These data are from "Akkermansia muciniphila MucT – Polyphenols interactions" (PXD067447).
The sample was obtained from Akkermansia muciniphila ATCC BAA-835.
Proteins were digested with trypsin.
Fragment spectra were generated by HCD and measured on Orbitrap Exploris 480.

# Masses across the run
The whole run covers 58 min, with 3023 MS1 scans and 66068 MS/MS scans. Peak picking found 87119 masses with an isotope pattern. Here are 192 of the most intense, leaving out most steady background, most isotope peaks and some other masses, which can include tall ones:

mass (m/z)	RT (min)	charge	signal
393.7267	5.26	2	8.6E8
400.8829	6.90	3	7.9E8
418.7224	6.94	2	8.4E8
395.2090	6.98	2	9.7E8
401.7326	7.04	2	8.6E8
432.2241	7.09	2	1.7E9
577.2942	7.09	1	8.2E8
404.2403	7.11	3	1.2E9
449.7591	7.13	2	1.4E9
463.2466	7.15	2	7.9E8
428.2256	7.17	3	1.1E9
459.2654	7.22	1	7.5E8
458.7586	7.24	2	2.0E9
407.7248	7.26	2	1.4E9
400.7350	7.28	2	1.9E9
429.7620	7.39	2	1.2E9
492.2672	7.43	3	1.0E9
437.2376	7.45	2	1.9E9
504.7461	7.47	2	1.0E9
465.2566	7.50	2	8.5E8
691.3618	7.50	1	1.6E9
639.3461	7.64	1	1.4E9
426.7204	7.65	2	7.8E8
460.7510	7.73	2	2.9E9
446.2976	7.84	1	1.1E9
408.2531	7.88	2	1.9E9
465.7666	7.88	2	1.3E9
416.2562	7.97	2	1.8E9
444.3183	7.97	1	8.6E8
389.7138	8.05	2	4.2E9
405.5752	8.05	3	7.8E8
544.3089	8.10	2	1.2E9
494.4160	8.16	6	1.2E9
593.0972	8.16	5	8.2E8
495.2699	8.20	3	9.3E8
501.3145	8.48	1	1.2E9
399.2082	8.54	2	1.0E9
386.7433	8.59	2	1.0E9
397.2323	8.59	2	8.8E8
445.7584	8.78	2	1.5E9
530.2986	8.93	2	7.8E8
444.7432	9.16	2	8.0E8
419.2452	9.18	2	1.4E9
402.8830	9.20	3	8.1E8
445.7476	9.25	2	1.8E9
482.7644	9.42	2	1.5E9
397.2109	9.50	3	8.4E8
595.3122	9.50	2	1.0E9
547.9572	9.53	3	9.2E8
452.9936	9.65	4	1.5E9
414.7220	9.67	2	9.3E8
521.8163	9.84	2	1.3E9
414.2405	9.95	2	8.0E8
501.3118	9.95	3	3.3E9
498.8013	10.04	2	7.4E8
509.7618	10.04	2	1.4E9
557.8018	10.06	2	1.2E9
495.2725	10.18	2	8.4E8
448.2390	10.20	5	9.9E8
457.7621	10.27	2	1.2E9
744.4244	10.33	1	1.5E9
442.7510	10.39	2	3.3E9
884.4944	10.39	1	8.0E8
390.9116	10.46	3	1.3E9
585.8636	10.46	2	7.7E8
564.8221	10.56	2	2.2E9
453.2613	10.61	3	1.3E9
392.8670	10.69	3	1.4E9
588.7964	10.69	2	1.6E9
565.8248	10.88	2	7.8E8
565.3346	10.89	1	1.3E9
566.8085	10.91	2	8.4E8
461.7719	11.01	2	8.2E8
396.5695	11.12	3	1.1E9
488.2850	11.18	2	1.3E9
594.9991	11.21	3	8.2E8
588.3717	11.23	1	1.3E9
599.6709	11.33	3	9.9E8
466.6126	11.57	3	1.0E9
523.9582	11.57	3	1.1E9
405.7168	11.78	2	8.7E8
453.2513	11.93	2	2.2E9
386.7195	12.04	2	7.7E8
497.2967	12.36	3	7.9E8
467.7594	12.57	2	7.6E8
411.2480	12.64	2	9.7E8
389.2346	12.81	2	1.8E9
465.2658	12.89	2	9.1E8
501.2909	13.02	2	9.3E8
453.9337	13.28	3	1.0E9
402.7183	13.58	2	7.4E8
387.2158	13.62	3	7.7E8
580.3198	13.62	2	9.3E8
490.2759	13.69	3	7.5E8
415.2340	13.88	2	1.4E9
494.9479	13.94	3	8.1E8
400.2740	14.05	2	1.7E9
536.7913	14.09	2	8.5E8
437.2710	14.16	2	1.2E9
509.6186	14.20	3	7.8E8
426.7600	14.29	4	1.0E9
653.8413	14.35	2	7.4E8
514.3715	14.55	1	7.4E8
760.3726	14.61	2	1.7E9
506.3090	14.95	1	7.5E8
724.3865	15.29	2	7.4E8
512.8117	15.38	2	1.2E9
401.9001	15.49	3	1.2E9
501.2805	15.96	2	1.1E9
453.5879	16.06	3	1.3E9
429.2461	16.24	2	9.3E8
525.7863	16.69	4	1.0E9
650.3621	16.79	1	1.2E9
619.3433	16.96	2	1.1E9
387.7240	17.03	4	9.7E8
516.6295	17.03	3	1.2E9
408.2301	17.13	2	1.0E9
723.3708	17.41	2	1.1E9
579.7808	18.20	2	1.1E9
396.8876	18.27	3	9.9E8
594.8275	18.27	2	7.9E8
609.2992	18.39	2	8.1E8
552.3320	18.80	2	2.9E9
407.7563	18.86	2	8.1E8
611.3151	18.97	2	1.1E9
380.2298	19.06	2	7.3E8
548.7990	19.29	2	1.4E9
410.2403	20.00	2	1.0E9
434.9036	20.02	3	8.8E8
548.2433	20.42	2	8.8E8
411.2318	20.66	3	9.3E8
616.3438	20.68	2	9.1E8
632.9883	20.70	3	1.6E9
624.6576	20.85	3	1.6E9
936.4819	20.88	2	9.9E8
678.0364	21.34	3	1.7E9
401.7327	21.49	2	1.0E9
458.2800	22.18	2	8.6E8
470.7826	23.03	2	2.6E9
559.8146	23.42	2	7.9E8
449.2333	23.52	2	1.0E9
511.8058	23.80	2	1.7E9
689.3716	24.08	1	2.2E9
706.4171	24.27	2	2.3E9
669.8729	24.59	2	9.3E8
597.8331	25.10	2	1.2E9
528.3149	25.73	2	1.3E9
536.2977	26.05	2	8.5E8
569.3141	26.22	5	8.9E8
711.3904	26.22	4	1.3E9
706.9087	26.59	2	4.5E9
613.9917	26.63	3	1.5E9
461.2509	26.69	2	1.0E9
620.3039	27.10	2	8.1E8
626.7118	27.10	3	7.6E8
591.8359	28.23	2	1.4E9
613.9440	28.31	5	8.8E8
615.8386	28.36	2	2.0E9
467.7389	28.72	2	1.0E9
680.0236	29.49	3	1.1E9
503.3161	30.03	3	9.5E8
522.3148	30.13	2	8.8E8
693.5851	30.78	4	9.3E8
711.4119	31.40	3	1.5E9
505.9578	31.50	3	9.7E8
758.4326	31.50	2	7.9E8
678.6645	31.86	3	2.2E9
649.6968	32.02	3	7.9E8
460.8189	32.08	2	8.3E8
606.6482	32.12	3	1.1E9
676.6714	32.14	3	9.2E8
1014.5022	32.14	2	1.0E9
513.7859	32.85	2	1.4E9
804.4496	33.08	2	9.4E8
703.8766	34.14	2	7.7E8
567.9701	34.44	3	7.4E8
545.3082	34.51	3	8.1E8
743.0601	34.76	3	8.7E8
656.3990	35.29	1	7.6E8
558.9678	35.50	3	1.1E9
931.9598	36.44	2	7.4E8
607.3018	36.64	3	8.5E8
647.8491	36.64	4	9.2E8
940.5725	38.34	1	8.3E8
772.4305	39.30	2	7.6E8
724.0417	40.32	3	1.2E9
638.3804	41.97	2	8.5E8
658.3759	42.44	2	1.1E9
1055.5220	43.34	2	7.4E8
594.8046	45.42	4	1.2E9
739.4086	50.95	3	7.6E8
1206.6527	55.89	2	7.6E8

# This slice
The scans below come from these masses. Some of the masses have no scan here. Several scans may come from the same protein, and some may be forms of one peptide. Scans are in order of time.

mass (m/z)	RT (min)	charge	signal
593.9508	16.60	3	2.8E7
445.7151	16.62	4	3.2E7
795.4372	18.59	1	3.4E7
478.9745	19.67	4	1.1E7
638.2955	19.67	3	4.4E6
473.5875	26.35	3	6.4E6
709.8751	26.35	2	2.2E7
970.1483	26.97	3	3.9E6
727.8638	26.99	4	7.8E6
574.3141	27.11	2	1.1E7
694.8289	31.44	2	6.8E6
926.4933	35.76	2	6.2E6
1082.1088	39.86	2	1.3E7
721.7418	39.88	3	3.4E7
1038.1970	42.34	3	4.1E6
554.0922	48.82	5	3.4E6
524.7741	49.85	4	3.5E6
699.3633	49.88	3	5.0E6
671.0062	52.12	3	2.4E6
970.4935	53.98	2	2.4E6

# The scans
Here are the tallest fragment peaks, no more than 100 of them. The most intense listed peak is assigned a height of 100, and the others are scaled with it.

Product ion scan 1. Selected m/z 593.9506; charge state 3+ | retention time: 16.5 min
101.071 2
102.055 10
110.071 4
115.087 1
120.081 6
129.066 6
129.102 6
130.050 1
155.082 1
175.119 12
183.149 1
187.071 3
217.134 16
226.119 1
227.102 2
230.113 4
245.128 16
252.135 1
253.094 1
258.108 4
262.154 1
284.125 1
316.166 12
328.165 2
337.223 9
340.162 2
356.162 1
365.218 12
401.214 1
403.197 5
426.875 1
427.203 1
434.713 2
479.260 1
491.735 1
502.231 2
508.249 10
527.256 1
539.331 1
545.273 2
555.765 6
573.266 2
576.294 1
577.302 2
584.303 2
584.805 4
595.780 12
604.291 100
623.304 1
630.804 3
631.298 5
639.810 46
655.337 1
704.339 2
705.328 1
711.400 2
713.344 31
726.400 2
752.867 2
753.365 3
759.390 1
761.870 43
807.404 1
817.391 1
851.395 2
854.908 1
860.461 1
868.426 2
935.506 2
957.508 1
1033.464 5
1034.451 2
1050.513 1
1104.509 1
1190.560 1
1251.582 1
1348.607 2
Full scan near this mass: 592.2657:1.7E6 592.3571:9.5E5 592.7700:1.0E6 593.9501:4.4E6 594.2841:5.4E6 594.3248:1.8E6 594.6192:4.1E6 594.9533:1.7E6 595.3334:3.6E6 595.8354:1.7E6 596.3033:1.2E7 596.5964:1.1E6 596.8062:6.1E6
Leading candidate: AGEPFAPGANPMHGRDR [99%]
Peak labels:
* 175.119 = y1
* 252.135 = y4 2+
* 868.426 = y7
* 434.713 = y7 2+
* 491.735 = y8 2+
* 527.256 = y9 2+
* 555.765 = y10 2+
* 604.291 = y11 2+
* 639.810 = y12 2+
* 713.344 = y13 2+
* 761.870 = y14 2+
* 508.249 = y14 3+
* 854.908 = y16 2+
* 129.066 = b2
* 258.108 = b3
* 502.231 = b5
* 573.266 = b6
* 623.304 = y5-NH3
* 753.365 = y6-H2O
* 851.395 = y7-NH3
* 595.780 = y11-NH3 2+
* 630.804 = y12-H2O 2+
* 631.298 = y12-NH3 2+
* 704.339 = y13-H2O 2+
* 752.867 = y14-H2O 2+
* 817.391 = y15-H2O 2+
* 101.071 = a2
* 230.113 = a3
* 545.273 = a6
* 155.082 = int PG
* 187.071 = int GE
* 217.134 = int PF-CO
* 226.119 = int APG
* 227.102 = int EP
* 245.128 = int PF
* 284.125 = int GEP
* 316.166 = int PFA
* 340.162 = int PGAN
* 102.055 = Imm-E
* 110.071 = Imm-H
* 120.081 = Imm-F

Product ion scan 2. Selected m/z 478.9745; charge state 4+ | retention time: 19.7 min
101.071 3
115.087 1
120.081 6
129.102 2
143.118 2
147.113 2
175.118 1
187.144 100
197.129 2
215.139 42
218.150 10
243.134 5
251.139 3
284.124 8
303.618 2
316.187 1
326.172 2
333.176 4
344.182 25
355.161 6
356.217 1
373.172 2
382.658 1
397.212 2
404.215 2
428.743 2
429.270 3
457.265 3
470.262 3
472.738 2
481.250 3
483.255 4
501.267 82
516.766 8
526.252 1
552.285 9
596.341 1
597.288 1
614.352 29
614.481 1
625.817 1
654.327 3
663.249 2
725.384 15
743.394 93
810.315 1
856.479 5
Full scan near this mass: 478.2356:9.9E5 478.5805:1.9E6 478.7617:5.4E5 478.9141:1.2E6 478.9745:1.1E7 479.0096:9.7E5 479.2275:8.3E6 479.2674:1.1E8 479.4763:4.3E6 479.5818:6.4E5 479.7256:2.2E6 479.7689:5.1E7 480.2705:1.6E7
Leading candidate: HHDTDGFAAQELEMRR [90%]
Peak labels:
* 175.118 = y1
* 481.250 = y7 2+
* 516.766 = y8 2+
* 552.285 = y9 2+
* 625.817 = y10 2+
* 654.327 = y11 2+
* 303.618 = b5 2+
* 663.249 = b6
* 810.315 = b7
* 344.182 = y5-NH3 2+
* 472.738 = y7-NH3 2+
* 101.071 = Imm-Q
* 120.081 = Imm-F
Probably co-isolated: TLEIPADAK/2 at m/z 479.27, with y1 147.113, b2 215.139, y2 218.150, y3 333.176, y4 404.215, b4 457.265, y5 501.267, y6 614.352, y7 743.394, y8 856.479

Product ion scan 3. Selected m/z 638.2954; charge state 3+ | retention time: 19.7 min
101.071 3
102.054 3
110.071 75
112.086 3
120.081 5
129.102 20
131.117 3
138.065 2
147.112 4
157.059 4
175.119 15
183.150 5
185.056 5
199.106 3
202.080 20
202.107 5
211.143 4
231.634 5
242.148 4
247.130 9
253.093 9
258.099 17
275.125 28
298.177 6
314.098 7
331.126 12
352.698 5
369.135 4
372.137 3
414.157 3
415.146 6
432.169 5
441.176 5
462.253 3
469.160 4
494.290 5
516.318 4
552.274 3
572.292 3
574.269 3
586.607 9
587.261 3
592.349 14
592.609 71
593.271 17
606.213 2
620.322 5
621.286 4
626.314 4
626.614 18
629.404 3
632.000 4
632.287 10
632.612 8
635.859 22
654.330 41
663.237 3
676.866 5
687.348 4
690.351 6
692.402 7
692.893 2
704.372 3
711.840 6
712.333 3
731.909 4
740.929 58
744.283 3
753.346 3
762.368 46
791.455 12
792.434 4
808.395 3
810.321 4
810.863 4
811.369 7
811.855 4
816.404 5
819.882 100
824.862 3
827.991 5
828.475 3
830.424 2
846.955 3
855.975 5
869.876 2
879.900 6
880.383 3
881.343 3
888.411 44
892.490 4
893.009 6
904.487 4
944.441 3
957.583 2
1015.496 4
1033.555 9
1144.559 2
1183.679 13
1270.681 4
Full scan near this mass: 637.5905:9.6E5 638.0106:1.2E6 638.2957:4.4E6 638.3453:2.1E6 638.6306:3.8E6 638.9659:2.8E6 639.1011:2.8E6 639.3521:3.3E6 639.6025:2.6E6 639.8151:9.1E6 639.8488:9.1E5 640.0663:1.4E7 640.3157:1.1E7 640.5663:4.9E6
The same neutral mass as scan 2, at another charge and at about the same time. Shared peaks include that scan's b6, b7, y1, y9 2+ and y11 2+.
Leading candidate: HHDTDGFAAQELEMRR [99%]
Peak labels:
* 175.119 = y1
* 462.253 = y3
* 231.634 = y3 2+
* 352.698 = y5 2+
* 552.274 = y9 2+
* 654.330 = y11 2+
* 711.840 = y12 2+
* 762.368 = y13 2+
* 819.882 = y14 2+
* 888.411 = y15 2+
* 592.609 = y15 3+
* 275.125 = b2
* 138.065 = b2 2+
* 663.237 = b6
* 810.321 = b7
* 881.343 = b8
* 441.176 = b8 2+
* 869.876 = b15 2+
* 574.269 = y4-NH3
* 687.348 = y5-NH3
* 816.404 = y6-NH3
* 1015.496 = y8-NH3
* 810.863 = y14-H2O 2+
* 811.369 = y14-NH3 2+
* 879.900 = y15-NH3 2+
* 372.137 = b3-H2O
* 432.169 = b8-H2O 2+
* 247.130 = a2
* 632.287 = parent-H2O 3+
* 632.612 = parent-NH3 3+
* 253.093 = int HD
* 101.071 = Imm-Q
* 102.054 = Imm-E
* 110.071 = Imm-H
* 112.086 = Imm-R-NH3
* 120.081 = Imm-F

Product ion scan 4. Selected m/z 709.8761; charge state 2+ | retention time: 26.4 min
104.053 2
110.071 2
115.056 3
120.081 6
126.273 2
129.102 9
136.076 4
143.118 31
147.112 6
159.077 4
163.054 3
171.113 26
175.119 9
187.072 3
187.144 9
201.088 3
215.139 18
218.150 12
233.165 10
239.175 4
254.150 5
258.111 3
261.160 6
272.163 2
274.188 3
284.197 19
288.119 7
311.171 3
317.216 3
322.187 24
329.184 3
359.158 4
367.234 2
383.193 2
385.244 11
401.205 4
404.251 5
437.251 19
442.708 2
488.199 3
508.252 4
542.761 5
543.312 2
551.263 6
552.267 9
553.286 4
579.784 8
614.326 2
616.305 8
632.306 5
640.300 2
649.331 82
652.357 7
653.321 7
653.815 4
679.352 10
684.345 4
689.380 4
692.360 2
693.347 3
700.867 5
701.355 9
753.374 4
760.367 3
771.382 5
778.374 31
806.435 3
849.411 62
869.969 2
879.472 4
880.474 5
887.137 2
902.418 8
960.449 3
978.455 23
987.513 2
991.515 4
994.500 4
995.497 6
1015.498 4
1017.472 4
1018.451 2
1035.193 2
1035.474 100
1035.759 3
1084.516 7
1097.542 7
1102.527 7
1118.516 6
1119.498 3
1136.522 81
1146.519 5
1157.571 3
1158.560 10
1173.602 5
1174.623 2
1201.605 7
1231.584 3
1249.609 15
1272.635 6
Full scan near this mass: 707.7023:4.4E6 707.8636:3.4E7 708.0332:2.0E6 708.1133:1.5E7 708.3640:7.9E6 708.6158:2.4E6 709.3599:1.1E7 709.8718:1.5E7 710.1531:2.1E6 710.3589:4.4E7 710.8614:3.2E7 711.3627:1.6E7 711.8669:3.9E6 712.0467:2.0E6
Leading candidate: DRNGAVASMLSVAK [90%]
Peak labels:
* 147.112 = y1
* 218.150 = y2
* 317.216 = y3
* 404.251 = y4
* 806.435 = y8
* 652.357 = y13 2+
* 684.345 = b7
* 771.382 = b8
* 902.418 = b9
* 1015.498 = b10
* 508.252 = b10 2+
* 1102.527 = b11
* 1201.605 = b12
* 1272.635 = b13
* 129.102 = y1-H2O
* 753.374 = b8-H2O
* 442.708 = b9-H2O 2+
* 1084.516 = b11-H2O
* 542.761 = b11-H2O 2+
* 1173.602 = a12
* 700.867 = parent-H2O 2+
* 701.355 = parent-NH3 2+
* 104.053 = Imm-M
Probably co-isolated: LFYDTVKGGDFR/2 at m/z 709.36, with y1 175.119, b2 261.160, y2 322.187, b5 640.300, y6 679.352, y8 879.472, y9 994.500

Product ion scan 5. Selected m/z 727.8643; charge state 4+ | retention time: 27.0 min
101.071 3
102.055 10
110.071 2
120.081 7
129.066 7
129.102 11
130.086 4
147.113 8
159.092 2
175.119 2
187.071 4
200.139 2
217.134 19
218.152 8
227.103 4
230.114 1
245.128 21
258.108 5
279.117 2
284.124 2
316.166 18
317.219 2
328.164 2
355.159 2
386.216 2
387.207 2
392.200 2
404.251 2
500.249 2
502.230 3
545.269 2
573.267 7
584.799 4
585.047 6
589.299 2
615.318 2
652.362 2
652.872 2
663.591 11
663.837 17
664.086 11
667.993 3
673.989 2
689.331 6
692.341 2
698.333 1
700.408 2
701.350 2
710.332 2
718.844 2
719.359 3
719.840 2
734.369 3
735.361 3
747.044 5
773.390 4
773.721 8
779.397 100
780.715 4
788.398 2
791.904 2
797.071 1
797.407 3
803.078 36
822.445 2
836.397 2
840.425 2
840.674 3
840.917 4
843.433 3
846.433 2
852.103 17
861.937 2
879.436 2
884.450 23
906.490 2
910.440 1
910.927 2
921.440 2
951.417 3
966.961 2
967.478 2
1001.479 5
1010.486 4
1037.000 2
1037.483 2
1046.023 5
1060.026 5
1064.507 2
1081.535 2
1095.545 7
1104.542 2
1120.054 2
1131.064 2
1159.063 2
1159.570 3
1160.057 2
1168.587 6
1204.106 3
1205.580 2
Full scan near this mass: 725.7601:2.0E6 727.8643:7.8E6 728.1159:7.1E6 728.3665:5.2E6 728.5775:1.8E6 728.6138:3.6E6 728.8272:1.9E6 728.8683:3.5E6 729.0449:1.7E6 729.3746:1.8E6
Relative to scan 1, this peptide measures about 1128.60 Da heavier. Recurring here: scan 1's b2, b3, b5 and b6. Shifted by that mass, divided by the ion's charge: scan 1's y10 2+ to 1120.054 (y22 2+ here), y11 2+ to 1168.587 (y23 2+ here), y12 2+ to 1204.106 (y24 2+ here), y14 3+ to 884.450 (y26 3+ here).
Leading candidate: AGEPFAPGANPMHGRDRNGAVASMLSVAK [90%]
Peak labels:
* 147.113 = y1
* 218.152 = y2
* 317.219 = y3
* 404.251 = y4
* 652.362 = y13 2+
* 1120.054 = y22 2+
* 747.044 = y22 3+
* 1168.587 = y23 2+
* 779.397 = y23 3+
* 1204.106 = y24 2+
* 803.078 = y24 3+
* 852.103 = y25 3+
* 884.450 = y26 3+
* 663.591 = y26 4+
* 129.066 = b2
* 258.108 = b3
* 355.159 = b4
* 502.230 = b5
* 573.267 = b6
* 966.961 = b19 2+
* 921.440 = b28 3+
* 129.102 = y1-H2O
* 130.086 = y1-NH3
* 200.139 = y2-H2O
* 1159.570 = y23-H2O 2+
* 101.071 = a2
* 230.114 = a3
* 545.269 = a6
* 187.071 = int GE
* 217.134 = int PF-CO
* 227.103 = int EP
* 245.128 = int PF
* 284.124 = int GEP
* 316.166 = int PFA
* 102.055 = Imm-E
* 110.071 = Imm-H
* 120.081 = Imm-F
* 663.837 = y26 4+ isotope
* 664.086 = y26 4+ 2nd isotope

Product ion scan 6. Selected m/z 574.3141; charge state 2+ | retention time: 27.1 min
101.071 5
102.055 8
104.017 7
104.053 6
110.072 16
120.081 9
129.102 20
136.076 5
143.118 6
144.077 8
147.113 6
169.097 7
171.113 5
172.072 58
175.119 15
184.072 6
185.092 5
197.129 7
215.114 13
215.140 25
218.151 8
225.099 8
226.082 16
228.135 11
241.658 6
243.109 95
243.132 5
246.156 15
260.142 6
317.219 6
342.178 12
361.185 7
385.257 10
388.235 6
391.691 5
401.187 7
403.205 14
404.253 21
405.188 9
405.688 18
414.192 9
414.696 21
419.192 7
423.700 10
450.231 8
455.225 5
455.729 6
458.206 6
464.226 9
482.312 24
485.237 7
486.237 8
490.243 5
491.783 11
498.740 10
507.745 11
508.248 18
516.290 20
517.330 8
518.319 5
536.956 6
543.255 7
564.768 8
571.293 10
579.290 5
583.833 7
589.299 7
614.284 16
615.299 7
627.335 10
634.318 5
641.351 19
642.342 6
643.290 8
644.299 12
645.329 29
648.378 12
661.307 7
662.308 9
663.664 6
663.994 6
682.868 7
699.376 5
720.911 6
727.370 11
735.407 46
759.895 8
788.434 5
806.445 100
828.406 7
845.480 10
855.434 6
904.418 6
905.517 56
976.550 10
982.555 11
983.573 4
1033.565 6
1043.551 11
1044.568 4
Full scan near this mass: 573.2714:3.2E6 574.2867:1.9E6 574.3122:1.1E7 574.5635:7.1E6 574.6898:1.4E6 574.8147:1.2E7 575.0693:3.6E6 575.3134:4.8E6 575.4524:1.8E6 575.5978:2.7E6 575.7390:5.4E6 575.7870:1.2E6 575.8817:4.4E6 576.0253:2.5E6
Compared with scan 4, this peptide measures about 271.12 Da lighter. Recurring here: scan 4's y1, y2, y3, y4 and y8.
Leading candidate: NGAVASMLSVAK [99%]
Peak labels:
* 147.113 = y1
* 218.151 = y2
* 317.219 = y3
* 404.253 = y4
* 517.330 = y5
* 648.378 = y6
* 735.407 = y7
* 806.445 = y8
* 905.517 = y9
* 976.550 = y10
* 1033.565 = y11
* 172.072 = b2
* 243.109 = b3
* 342.178 = b4
* 129.102 = y1-H2O
* 788.434 = y8-H2O
* 225.099 = b3-H2O
* 226.082 = b3-NH3
* 144.077 = a2
* 215.114 = a3
* 228.135 = int GAV
* 403.205 = int ASML
* 104.053 = Imm-M
Probably co-isolated: AGREEALQMLEKKDTLPPIR/4 at m/z 574.57, with y1 175.119, y3 385.257, y4 482.312, b5 543.255, b7 727.370, b8 855.434

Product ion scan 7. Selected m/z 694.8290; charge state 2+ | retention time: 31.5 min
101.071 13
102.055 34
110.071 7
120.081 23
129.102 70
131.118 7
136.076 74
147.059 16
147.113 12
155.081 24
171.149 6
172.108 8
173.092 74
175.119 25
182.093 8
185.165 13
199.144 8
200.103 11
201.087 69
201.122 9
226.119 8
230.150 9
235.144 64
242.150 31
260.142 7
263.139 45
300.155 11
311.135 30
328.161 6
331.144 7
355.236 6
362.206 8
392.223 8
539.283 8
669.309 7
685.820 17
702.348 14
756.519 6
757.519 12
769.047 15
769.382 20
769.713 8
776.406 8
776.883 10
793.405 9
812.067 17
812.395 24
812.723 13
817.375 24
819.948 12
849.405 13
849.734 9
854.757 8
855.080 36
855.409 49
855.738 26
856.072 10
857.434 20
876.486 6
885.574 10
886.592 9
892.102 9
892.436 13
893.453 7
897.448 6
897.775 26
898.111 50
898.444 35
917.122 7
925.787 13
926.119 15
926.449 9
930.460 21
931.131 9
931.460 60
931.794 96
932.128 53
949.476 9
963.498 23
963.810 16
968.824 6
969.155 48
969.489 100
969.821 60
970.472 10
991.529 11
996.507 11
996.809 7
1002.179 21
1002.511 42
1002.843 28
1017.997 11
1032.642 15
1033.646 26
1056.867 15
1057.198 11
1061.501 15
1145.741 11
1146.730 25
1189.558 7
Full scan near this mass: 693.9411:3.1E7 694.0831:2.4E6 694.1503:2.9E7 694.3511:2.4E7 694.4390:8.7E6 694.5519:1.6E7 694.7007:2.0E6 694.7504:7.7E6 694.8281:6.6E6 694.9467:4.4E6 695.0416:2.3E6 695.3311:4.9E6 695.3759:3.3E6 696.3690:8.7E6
Leading candidate: QAQMLDYFSSAK [90%]
Peak labels:
* 147.113 = y1
* 539.283 = y5
* 702.348 = y6
* 817.375 = y7
* 930.460 = y8
* 1061.501 = y9
* 1189.558 = y10
* 200.103 = b2
* 328.161 = b3
* 129.102 = y1-H2O
* 201.122 = y2-NH3
* 182.093 = b2-H2O
* 311.135 = b3-NH3
* 669.309 = b6-H2O
* 101.071 = a1
* 172.108 = a2
* 685.820 = parent-H2O 2+
* 120.081 = Imm-F
* 136.076 = Imm-Y

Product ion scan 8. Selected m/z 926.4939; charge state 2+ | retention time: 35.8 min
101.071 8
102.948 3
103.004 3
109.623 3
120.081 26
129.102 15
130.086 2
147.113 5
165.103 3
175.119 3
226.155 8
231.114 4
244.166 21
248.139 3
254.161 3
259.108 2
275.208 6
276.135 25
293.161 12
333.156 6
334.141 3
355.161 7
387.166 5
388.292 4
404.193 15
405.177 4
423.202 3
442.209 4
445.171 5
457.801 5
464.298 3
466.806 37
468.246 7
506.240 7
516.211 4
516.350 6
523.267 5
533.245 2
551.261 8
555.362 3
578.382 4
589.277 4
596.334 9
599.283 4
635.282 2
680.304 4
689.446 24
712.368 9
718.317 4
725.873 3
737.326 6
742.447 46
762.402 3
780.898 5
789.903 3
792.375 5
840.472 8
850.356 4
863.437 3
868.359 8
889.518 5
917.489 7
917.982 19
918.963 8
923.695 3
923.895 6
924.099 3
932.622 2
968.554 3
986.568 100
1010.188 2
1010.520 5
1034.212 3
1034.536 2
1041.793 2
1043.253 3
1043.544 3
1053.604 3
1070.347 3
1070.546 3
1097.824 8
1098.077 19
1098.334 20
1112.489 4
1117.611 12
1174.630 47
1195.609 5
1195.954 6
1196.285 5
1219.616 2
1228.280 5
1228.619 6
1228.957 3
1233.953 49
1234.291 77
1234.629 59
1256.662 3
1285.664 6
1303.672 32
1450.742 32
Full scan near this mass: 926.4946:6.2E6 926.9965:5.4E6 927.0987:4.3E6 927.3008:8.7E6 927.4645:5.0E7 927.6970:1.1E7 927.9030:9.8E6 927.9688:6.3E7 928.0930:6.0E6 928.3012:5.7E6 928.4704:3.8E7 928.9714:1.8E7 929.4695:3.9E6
Leading candidate: no peptide assigned
Part of the spectrum fits: AGFQFEGMPFPEQLKK/2 at m/z 927.46, with y1 147.113, y2 275.208, b3 276.135, y3 388.292, b4 404.193, y4 516.350, b5 551.261, b6 680.304, b7 737.326, y6 742.447, y7 889.518, y8 986.568, b10 1112.489, y9 1117.611, y10 1174.630, y11 1303.672, y12 1450.742

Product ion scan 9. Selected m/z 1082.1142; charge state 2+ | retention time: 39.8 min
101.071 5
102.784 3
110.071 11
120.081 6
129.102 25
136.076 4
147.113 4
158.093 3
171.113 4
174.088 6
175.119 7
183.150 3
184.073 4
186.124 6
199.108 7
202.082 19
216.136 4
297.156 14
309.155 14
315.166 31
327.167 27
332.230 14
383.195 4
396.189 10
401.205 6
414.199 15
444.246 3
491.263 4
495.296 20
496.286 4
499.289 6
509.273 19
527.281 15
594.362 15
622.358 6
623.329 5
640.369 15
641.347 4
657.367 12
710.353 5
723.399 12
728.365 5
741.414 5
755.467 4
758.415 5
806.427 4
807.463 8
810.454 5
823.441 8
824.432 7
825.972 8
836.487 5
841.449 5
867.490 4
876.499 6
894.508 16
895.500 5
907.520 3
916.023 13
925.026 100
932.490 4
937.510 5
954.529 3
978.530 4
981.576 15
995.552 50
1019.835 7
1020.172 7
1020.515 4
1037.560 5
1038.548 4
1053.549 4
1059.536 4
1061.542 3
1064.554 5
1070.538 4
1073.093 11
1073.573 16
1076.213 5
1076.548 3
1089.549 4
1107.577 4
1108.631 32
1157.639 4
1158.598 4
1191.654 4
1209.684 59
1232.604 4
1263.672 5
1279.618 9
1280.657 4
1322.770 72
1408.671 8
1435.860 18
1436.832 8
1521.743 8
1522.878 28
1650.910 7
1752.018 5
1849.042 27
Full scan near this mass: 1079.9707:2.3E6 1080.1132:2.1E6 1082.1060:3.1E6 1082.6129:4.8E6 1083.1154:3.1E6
Leading candidate: NSLPTQSILTITSNVVYGKK [90%]
Peak labels:
* 147.113 = y1
* 332.230 = y3
* 495.296 = y4
* 594.362 = y5
* 807.463 = y7
* 894.508 = y8
* 995.552 = y9
* 1108.631 = y10
* 1209.684 = y11
* 1322.770 = y12
* 1435.860 = y13
* 1522.878 = y14
* 1650.910 = y15
* 825.972 = y15 2+
* 1752.018 = y16
* 876.499 = y16 2+
* 1849.042 = y17
* 925.026 = y17 2+
* 981.576 = y18 2+
* 202.082 = b2
* 315.166 = b3
* 728.365 = b7
* 841.449 = b8
* 954.529 = b9
* 129.102 = y1-H2O
* 978.530 = y9-NH3
* 1191.654 = y11-H2O
* 867.490 = y16-H2O 2+
* 916.023 = y17-H2O 2+
* 184.073 = b2-H2O
* 297.156 = b3-H2O
* 710.353 = b7-H2O
* 823.441 = b8-H2O
* 937.510 = b9-NH3
* 1037.560 = b10-H2O
* 1038.548 = b10-NH3
* 174.088 = a2
* 1073.093 = parent-H2O 2+
* 1073.573 = parent-NH3 2+
* 171.113 = int PT-CO
* 186.124 = int GK
* 199.108 = int PT
* 309.155 = int PTQ-H2O
* 327.167 = int PTQ
* 414.199 = int PTQS
* 527.281 = int PTQSI
* 640.369 = int PTQSIL
* 101.071 = Imm-Q
* 136.076 = Imm-Y

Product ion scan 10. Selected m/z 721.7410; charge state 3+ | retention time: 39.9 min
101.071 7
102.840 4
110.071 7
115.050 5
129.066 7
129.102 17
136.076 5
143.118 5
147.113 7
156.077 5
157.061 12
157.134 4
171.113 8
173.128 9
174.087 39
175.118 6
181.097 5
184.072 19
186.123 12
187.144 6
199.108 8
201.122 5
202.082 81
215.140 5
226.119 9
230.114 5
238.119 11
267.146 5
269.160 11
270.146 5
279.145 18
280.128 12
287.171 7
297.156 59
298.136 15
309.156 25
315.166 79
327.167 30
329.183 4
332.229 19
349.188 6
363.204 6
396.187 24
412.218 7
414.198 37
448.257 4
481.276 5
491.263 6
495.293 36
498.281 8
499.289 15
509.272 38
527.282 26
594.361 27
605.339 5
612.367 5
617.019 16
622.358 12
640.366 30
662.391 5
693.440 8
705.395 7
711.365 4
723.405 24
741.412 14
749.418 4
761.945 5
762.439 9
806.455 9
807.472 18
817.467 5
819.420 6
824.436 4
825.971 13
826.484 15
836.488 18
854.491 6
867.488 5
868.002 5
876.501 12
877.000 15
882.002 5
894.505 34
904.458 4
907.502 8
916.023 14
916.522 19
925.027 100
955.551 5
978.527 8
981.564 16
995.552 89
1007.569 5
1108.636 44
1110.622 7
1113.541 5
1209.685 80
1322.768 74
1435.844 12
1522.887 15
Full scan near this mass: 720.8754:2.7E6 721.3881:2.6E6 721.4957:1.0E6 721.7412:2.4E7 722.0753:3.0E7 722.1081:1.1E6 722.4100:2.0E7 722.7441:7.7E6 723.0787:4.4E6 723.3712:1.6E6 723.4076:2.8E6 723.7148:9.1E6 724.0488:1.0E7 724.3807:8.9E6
The same neutral mass as scan 9, at another charge and at about the same time. The peaks in common include that scan's y11, y12, y13, y14, y15 2+, y16 2+, y17 2+ and y18 2+.
Leading candidate: NSLPTQSILTITSNVVYGKK [99%]
Peak labels:
* 147.113 = y1
* 332.229 = y3
* 495.293 = y4
* 594.361 = y5
* 807.472 = y7
* 894.505 = y8
* 995.552 = y9
* 498.281 = y9 2+
* 1108.636 = y10
* 1209.685 = y11
* 605.339 = y11 2+
* 1322.768 = y12
* 1435.844 = y13
* 1522.887 = y14
* 761.945 = y14 2+
* 825.971 = y15 2+
* 876.501 = y16 2+
* 925.027 = y17 2+
* 617.019 = y17 3+
* 981.564 = y18 2+
* 202.082 = b2
* 315.166 = b3
* 412.218 = b4
* 129.102 = y1-H2O
* 978.527 = y9-NH3
* 817.467 = y15-NH3 2+
* 867.488 = y16-H2O 2+
* 916.023 = y17-H2O 2+
* 184.072 = b2-H2O
* 297.156 = b3-H2O
* 298.136 = b3-NH3
* 174.087 = a2
* 287.171 = a3
* 171.113 = int PT-CO
* 173.128 = int SL-CO
* 181.097 = int PT-H2O
* 186.123 = int GK
* 187.144 = int LT-CO
* 199.108 = int PT
* 201.122 = int SL
* 215.140 = int LT
* 230.114 = int TQ
* 309.156 = int PTQ-H2O
* 327.167 = int PTQ
* 329.183 = int QSI
* 349.188 = int YGK
* 414.198 = int PTQS
* 448.257 = int VYGK
* 527.282 = int PTQSI
* 640.366 = int PTQSIL
* 101.071 = Imm-Q
* 136.076 = Imm-Y
* 877.000 = y16 2+ isotope
* 916.522 = y17-H2O 2+ isotope

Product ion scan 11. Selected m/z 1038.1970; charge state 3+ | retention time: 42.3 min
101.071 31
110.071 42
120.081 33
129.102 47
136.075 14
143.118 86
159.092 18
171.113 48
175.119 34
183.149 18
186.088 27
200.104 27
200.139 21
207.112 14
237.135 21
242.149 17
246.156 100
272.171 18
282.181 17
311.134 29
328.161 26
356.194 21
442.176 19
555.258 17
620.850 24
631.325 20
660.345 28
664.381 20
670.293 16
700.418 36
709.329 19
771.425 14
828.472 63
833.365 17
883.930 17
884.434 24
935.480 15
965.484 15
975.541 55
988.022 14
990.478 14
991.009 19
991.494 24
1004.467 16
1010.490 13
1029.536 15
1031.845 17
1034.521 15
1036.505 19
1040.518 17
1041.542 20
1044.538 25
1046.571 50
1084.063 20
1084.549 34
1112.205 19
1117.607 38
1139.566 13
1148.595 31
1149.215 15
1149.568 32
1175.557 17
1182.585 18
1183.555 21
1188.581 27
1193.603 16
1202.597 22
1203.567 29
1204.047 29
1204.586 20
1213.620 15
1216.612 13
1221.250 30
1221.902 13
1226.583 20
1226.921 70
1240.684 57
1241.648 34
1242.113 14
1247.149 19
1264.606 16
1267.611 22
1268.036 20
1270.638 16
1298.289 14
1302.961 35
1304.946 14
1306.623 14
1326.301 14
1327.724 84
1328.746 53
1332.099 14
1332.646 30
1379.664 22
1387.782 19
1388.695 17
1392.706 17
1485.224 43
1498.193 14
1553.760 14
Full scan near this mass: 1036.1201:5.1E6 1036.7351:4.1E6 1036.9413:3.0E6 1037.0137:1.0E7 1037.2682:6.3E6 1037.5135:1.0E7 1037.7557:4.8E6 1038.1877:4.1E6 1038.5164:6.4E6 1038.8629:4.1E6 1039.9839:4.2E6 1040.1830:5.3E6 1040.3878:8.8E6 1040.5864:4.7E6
Leading candidate: QAQMLDYFSSAKQQSAPLAAFGAGALNVAR with an M+1 precursor [85%]
Peak labels:
* 175.119 = y1
* 246.156 = y2
* 700.418 = y7
* 828.472 = y9
* 975.541 = y10
* 1046.571 = y11
* 1117.607 = y12
* 1327.724 = y14
* 664.381 = y14 2+
* 1392.706 = y27 2+
* 200.104 = b2
* 328.161 = b3
* 1270.638 = b25 2+
* 1029.536 = y11-NH3
* 311.134 = b3-NH3
* 442.176 = b4-NH3
* 555.258 = b5-NH3
* 670.293 = b6-NH3
* 833.365 = b7-NH3
* 1226.583 = b24-NH3 2+
* 101.071 = a1
* 1031.845 = parent-H2O 3+
* 186.088 = int GAG
* 242.149 = int GAL
* 282.181 = int APL
* 356.194 = int GALN
* 120.081 = Imm-F
* 136.075 = Imm-Y

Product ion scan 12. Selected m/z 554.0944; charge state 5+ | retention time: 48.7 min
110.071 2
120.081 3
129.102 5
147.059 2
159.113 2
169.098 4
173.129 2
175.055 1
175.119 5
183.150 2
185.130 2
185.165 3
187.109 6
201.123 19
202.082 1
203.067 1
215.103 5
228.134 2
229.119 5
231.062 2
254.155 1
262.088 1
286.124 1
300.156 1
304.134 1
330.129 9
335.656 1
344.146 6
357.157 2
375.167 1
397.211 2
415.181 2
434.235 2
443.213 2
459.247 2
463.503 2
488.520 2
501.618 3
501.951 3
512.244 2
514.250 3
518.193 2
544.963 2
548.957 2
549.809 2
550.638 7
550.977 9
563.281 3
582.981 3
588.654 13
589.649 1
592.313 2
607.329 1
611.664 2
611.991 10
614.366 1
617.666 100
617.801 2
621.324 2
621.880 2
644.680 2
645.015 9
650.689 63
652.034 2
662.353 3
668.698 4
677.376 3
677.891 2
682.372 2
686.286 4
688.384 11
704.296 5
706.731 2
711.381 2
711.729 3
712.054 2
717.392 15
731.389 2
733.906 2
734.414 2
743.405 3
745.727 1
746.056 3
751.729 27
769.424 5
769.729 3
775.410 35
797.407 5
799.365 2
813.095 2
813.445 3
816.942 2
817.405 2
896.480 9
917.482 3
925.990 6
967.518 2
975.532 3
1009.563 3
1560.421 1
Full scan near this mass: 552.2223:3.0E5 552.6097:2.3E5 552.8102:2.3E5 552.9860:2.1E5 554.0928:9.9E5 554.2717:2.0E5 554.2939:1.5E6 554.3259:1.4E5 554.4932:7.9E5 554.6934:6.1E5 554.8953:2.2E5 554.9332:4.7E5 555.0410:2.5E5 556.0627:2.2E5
Leading candidate: VDDIACSLVSNFMEKLRRLHTYR [90%]
Peak labels:
* 175.119 = y1
* 621.880 = y9 2+
* 501.618 = y11 3+
* 550.638 = y12 3+
* 588.654 = y13 3+
* 925.990 = y14 2+
* 617.666 = y14 3+
* 975.532 = y15 2+
* 650.689 = y15 3+
* 688.384 = y16 3+
* 717.392 = y17 3+
* 751.729 = y18 3+
* 775.410 = y19 3+
* 813.095 = y20 3+
* 215.103 = b2
* 330.129 = b3
* 443.213 = b4
* 514.250 = b5
* 704.296 = b7
* 677.891 = y10-NH3 2+
* 743.405 = y11-NH3 2+
* 816.942 = y12-NH3 2+
* 917.482 = y14-NH3 2+
* 686.286 = b7-H2O
* 799.365 = b8-H2O
* 187.109 = a2
* 147.059 = int AC-CO
* 173.129 = int SL-CO
* 175.055 = int AC
* 185.130 = int IA
* 201.123 = int SL
* 202.082 = int SN
* 203.067 = int DD-CO
* 229.119 = int DI
* 231.062 = int DD
* 262.088 = int ACS
* 286.124 = int CSL-H2O
* 300.156 = int DIA
* 304.134 = int CSL
* 344.146 = int DDI
* 375.167 = int IACS
* 415.181 = int DDIA
* 110.071 = Imm-H
* 120.081 = Imm-F
* 501.951 = y11 3+ isotope
* 550.977 = y12 3+ isotope

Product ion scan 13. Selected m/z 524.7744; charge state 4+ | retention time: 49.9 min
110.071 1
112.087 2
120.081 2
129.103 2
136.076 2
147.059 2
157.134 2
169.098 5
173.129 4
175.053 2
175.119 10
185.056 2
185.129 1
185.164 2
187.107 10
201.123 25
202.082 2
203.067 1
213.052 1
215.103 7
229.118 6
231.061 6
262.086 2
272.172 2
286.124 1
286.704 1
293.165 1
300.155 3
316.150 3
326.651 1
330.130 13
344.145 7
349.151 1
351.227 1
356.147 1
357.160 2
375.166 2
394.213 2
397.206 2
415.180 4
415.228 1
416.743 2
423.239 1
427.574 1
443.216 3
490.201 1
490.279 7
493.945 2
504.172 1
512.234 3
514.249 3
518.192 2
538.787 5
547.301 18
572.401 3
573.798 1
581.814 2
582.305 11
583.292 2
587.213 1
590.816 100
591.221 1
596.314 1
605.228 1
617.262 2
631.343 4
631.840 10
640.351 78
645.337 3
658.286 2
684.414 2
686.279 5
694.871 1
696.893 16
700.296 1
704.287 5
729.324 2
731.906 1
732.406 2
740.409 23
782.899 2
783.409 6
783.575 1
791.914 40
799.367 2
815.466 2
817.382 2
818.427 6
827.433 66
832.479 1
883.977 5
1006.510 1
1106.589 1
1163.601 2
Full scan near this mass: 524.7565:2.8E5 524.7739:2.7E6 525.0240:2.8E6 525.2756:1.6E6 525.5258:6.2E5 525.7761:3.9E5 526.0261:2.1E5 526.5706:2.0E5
Against scan 12, the neutral mass is about 670.37 Da lighter. Shared peaks include scan 12's b2, b3, b4, b5, b7 and y1. Moved by the same mass, divided by the ion's charge: that scan's y9 2+ to 286.704 (y4 2+ here), y14 2+ to 590.816 (y9 2+ here), y14 3+ to 394.213 (y9 3+ here), y15 2+ to 640.351 (y10 2+ here), y17 3+ to 493.945 (y12 3+ here).
Leading candidate: VDDIACSLVSNFMEKLRR [99%]
Peak labels:
* 175.119 = y1
* 572.401 = y4
* 286.704 = y4 2+
* 351.227 = y5 2+
* 832.479 = y6
* 416.743 = y6 2+
* 490.279 = y7 2+
* 547.301 = y8 2+
* 590.816 = y9 2+
* 394.213 = y9 3+
* 640.351 = y10 2+
* 696.893 = y11 2+
* 740.409 = y12 2+
* 493.945 = y12 3+
* 791.914 = y13 2+
* 827.433 = y14 2+
* 883.977 = y15 2+
* 215.103 = b2
* 330.130 = b3
* 443.216 = b4
* 514.249 = b5
* 617.262 = b6
* 704.287 = b7
* 817.382 = b8
* 684.414 = y5-NH3
* 815.466 = y6-NH3
* 538.787 = y8-NH3 2+
* 1163.601 = y9-NH3
* 581.814 = y9-H2O 2+
* 582.305 = y9-NH3 2+
* 631.343 = y10-H2O 2+
* 631.840 = y10-NH3 2+
* 731.906 = y12-NH3 2+
* 782.899 = y13-H2O 2+
* 783.409 = y13-NH3 2+
* 818.427 = y14-H2O 2+
* 686.279 = b7-H2O
* 799.367 = b8-H2O
* 187.107 = a2
* 147.059 = int AC-CO
* 157.134 = int IA-CO
* 173.129 = int SL-CO
* 175.053 = int AC
* 185.129 = int IA
* 201.123 = int SL
* 202.082 = int SN
* 203.067 = int DD-CO
* 229.118 = int DI
* 231.061 = int DD
* 262.086 = int ACS
* 300.155 = int DIA
* 344.145 = int DDI
* 349.151 = int SNF
* 415.180 = int DDIA
* 112.087 = Imm-R-NH3
* 120.081 = Imm-F
* 732.406 = y12-NH3 2+ isotope

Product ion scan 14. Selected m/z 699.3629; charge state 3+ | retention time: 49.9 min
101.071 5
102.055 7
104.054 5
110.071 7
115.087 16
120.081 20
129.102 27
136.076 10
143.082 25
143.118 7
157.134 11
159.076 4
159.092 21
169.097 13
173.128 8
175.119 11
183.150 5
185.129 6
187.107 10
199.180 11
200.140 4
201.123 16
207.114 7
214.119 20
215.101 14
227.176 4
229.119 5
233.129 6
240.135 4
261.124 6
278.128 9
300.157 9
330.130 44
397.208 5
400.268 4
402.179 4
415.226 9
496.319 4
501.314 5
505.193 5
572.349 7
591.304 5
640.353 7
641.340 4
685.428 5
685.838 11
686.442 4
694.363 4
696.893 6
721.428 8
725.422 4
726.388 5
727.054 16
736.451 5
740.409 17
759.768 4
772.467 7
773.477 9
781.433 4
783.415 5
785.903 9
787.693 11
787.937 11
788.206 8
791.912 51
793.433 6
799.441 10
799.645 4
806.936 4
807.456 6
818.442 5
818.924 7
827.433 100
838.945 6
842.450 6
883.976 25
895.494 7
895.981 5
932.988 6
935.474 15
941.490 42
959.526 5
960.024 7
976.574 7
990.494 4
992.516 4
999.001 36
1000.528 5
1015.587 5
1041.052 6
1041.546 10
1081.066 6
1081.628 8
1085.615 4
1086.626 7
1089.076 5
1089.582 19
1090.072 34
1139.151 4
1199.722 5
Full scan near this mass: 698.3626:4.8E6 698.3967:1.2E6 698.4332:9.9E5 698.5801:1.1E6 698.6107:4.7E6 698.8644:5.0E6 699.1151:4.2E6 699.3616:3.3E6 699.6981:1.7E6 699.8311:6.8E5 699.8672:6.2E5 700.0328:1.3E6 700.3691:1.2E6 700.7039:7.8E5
The same neutral mass as scan 13, in a different charge state and at about the same time. Recurring here: that scan's b3, y1, y10 2+, y11 2+, y12 2+, y13 2+, y14 2+ and y15 2+.
Leading candidate: VDDIACSLVSNFMEKLRR [99%]
Peak labels:
* 175.119 = y1
* 640.353 = y10 2+
* 696.893 = y11 2+
* 740.409 = y12 2+
* 791.912 = y13 2+
* 827.433 = y14 2+
* 883.976 = y15 2+
* 941.490 = y16 2+
* 999.001 = y17 2+
* 215.101 = b2
* 330.130 = b3
* 818.924 = y14-NH3 2+
* 990.494 = y17-NH3 2+
* 187.107 = a2
* 300.157 = int DIA
* 102.055 = Imm-E
* 104.054 = Imm-M
* 120.081 = Imm-F
Probably co-isolated: AAAASGWPYEDLCEKIAELSLATPRK/4 at m/z 698.36, with b2 143.082, b3 214.119, y3 400.268, y4 501.314, y5 572.349, y7 772.467

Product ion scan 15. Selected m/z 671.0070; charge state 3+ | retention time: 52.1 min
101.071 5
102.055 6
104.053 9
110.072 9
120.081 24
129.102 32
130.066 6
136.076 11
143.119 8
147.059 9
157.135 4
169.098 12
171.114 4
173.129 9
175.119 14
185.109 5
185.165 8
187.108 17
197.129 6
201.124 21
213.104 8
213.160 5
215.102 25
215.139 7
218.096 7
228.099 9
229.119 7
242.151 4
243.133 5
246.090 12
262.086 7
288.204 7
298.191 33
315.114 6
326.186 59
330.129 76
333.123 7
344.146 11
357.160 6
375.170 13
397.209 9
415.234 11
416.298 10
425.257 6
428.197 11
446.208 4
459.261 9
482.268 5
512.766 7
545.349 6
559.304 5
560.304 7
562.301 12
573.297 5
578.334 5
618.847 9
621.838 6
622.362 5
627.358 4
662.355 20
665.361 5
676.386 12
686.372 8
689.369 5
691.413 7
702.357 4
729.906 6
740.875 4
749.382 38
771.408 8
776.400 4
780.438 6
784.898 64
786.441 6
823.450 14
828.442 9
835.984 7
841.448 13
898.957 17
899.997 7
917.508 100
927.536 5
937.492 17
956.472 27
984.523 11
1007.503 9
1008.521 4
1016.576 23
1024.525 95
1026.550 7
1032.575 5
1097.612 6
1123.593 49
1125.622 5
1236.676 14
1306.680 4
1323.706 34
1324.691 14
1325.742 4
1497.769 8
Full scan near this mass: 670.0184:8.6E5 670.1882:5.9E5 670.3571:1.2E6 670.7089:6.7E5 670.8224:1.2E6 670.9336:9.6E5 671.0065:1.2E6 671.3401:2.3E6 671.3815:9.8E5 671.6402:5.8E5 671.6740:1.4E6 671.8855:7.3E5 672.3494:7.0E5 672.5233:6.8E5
Against scan 14, the neutral mass is about 85.07 Da lighter. Shared peaks include scan 14's b2, b3 and y1. Shifted by that mass, divided by the ion's charge: that scan's y13 2+ to 749.382 (y12 2+ here), y14 2+ to 784.898 (y13 2+ here), y15 2+ to 841.448 (y14 2+ here), y16 2+ to 898.957 (y15 2+ here), y17 2+ to 956.472 (y16 2+ here).
Leading candidate: VDDIAC[Propionamide]SLVSNFMEKLR [90%]
Peak labels:
* 175.119 = y1
* 288.204 = y2
* 416.298 = y3
* 545.349 = y4
* 676.386 = y5
* 823.450 = y6
* 937.492 = y7
* 1024.525 = y8
* 512.766 = y8 2+
* 1123.593 = y9
* 562.301 = y9 2+
* 1236.676 = y10
* 618.847 = y10 2+
* 1323.706 = y11
* 662.355 = y11 2+
* 1497.769 = y12
* 749.382 = y12 2+
* 784.898 = y13 2+
* 841.448 = y14 2+
* 898.957 = y15 2+
* 956.472 = y16 2+
* 215.102 = b2
* 330.129 = b3
* 1007.503 = y8-NH3
* 1306.680 = y11-NH3
* 740.875 = y12-NH3 2+
* 187.108 = a2
* 173.129 = int SL-CO
* 185.165 = int LV-CO
* 201.124 = int SL
* 213.160 = int LV
* 218.096 = int AC[Propionamide]-CO
* 229.119 = int DI
* 246.090 = int AC[Propionamide]
* 262.086 = int C[Propionamide]S
* 315.114 = int AC[Propionamide]S-H2O
* 333.123 = int AC[Propionamide]S
* 344.146 = int DDI
* 357.160 = int C[Propionamide]SL-H2O
* 375.170 = int C[Propionamide]SL
* 446.208 = int IAC[Propionamide]S
* 102.055 = Imm-E
* 104.053 = Imm-M
* 120.081 = Imm-F

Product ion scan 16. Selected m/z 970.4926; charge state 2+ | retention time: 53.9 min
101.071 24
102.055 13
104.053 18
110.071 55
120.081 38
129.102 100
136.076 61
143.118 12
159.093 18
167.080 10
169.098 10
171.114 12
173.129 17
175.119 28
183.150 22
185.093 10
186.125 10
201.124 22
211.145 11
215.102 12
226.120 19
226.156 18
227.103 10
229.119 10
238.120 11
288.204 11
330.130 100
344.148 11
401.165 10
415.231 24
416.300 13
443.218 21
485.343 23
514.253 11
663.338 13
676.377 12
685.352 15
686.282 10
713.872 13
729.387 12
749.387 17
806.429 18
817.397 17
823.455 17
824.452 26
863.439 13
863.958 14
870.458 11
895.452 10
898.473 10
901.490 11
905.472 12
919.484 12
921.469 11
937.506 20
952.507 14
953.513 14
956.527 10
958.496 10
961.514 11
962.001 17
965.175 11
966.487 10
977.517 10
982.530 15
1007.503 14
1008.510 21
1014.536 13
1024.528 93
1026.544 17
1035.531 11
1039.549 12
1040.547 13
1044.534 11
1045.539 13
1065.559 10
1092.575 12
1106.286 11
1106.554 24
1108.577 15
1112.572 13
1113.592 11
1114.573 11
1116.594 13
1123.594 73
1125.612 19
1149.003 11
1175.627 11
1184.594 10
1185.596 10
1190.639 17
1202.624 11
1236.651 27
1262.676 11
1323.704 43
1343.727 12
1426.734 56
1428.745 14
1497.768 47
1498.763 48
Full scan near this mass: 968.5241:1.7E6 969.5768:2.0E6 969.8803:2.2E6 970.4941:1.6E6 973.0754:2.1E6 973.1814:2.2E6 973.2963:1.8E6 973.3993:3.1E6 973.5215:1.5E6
Relative to scan 15, this peptide measures about 71.03 Da lighter. The peaks in common include scan 15's y2, y3, y5, y6, y7, y8, y9 and y11. Shifted by that mass, divided by the ion's charge: that scan's y12 to 1426.734, y12 2+ to 713.872, y13 2+ to 749.387, y15 2+ to 863.439.
Leading candidate: VDDIACSLVSNFMEKLR [90%]
Peak labels:
* 175.119 = y1
* 288.204 = y2
* 416.300 = y3
* 676.377 = y5
* 823.455 = y6
* 937.506 = y7
* 1024.528 = y8
* 1123.594 = y9
* 1323.704 = y11
* 1426.734 = y12
* 713.872 = y12 2+
* 1497.768 = y13
* 749.387 = y13 2+
* 863.439 = y15 2+
* 215.102 = b2
* 330.130 = b3
* 443.218 = b4
* 514.253 = b5
* 806.429 = y6-NH3
* 919.484 = y7-H2O
* 1007.503 = y8-NH3
* 1106.554 = y9-NH3
* 686.282 = b7-H2O
* 344.148 = int DDI
* 102.055 = Imm-E
* 104.053 = Imm-M
* 120.081 = Imm-F
* 1498.763 = y13 isotope

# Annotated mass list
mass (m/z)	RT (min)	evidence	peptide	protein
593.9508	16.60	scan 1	AGEPFAPGANPMHGRDR	Formate acetyltransferase (B2ULH7)
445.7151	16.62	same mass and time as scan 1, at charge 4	AGEPFAPGANPMHGRDR	Formate acetyltransferase (B2ULH7)
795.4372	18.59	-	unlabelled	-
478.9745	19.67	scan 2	HHDTDGFAAQELEMRR	priA
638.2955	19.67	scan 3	HHDTDGFAAQELEMRR	priA
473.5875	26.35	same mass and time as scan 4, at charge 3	DRNGAVASMLSVAK	Formate acetyltransferase (B2ULH7)
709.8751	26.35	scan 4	DRNGAVASMLSVAK	Formate acetyltransferase (B2ULH7)
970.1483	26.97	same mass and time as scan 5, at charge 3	AGEPFAPGANPMHGRDRNGAVASMLSVAK	Formate acetyltransferase (B2ULH7)
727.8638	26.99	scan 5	AGEPFAPGANPMHGRDRNGAVASMLSVAK	Formate acetyltransferase (B2ULH7)
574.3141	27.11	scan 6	NGAVASMLSVAK	Formate acetyltransferase (B2ULH7)
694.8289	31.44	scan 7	QAQMLDYFSSAK	priA
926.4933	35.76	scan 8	unlabelled	-
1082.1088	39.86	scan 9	NSLPTQSILTITSNVVYGKK	Formate acetyltransferase (B2ULH7)
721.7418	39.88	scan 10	NSLPTQSILTITSNVVYGKK	Formate acetyltransferase (B2ULH7)
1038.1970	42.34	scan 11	QAQMLDYFSSAKQQSAPLAAFGAGALNVAR with an M+1 precursor	priA
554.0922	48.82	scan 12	VDDIACSLVSNFMEKLRRLHTYR	Formate acetyltransferase (B2ULH7)
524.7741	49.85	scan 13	VDDIACSLVSNFMEKLRR	Formate acetyltransferase (B2ULH7)
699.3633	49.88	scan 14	VDDIACSLVSNFMEKLRR	Formate acetyltransferase (B2ULH7)
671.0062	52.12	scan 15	VDDIAC[Propionamide]SLVSNFMEKLR	Formate acetyltransferase (B2ULH7)
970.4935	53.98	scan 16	VDDIACSLVSNFMEKLR	Formate acetyltransferase (B2ULH7)

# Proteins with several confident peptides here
- Scans 1, 4, 5, 6, 9, 10, 12, 13, 14, 15 and 16: 8 peptides of Formate acetyltransferase (Amuc_1543, B2ULH7). These scans cover residues 575-617 and 627-655 of its 755 residues.
- Scans 2, 3, 7 and 11: 3 peptides of Replication restart protein PriA (priA, B2ULA1). These scans cover residues 138-167 and 621-636 of its 738 residues.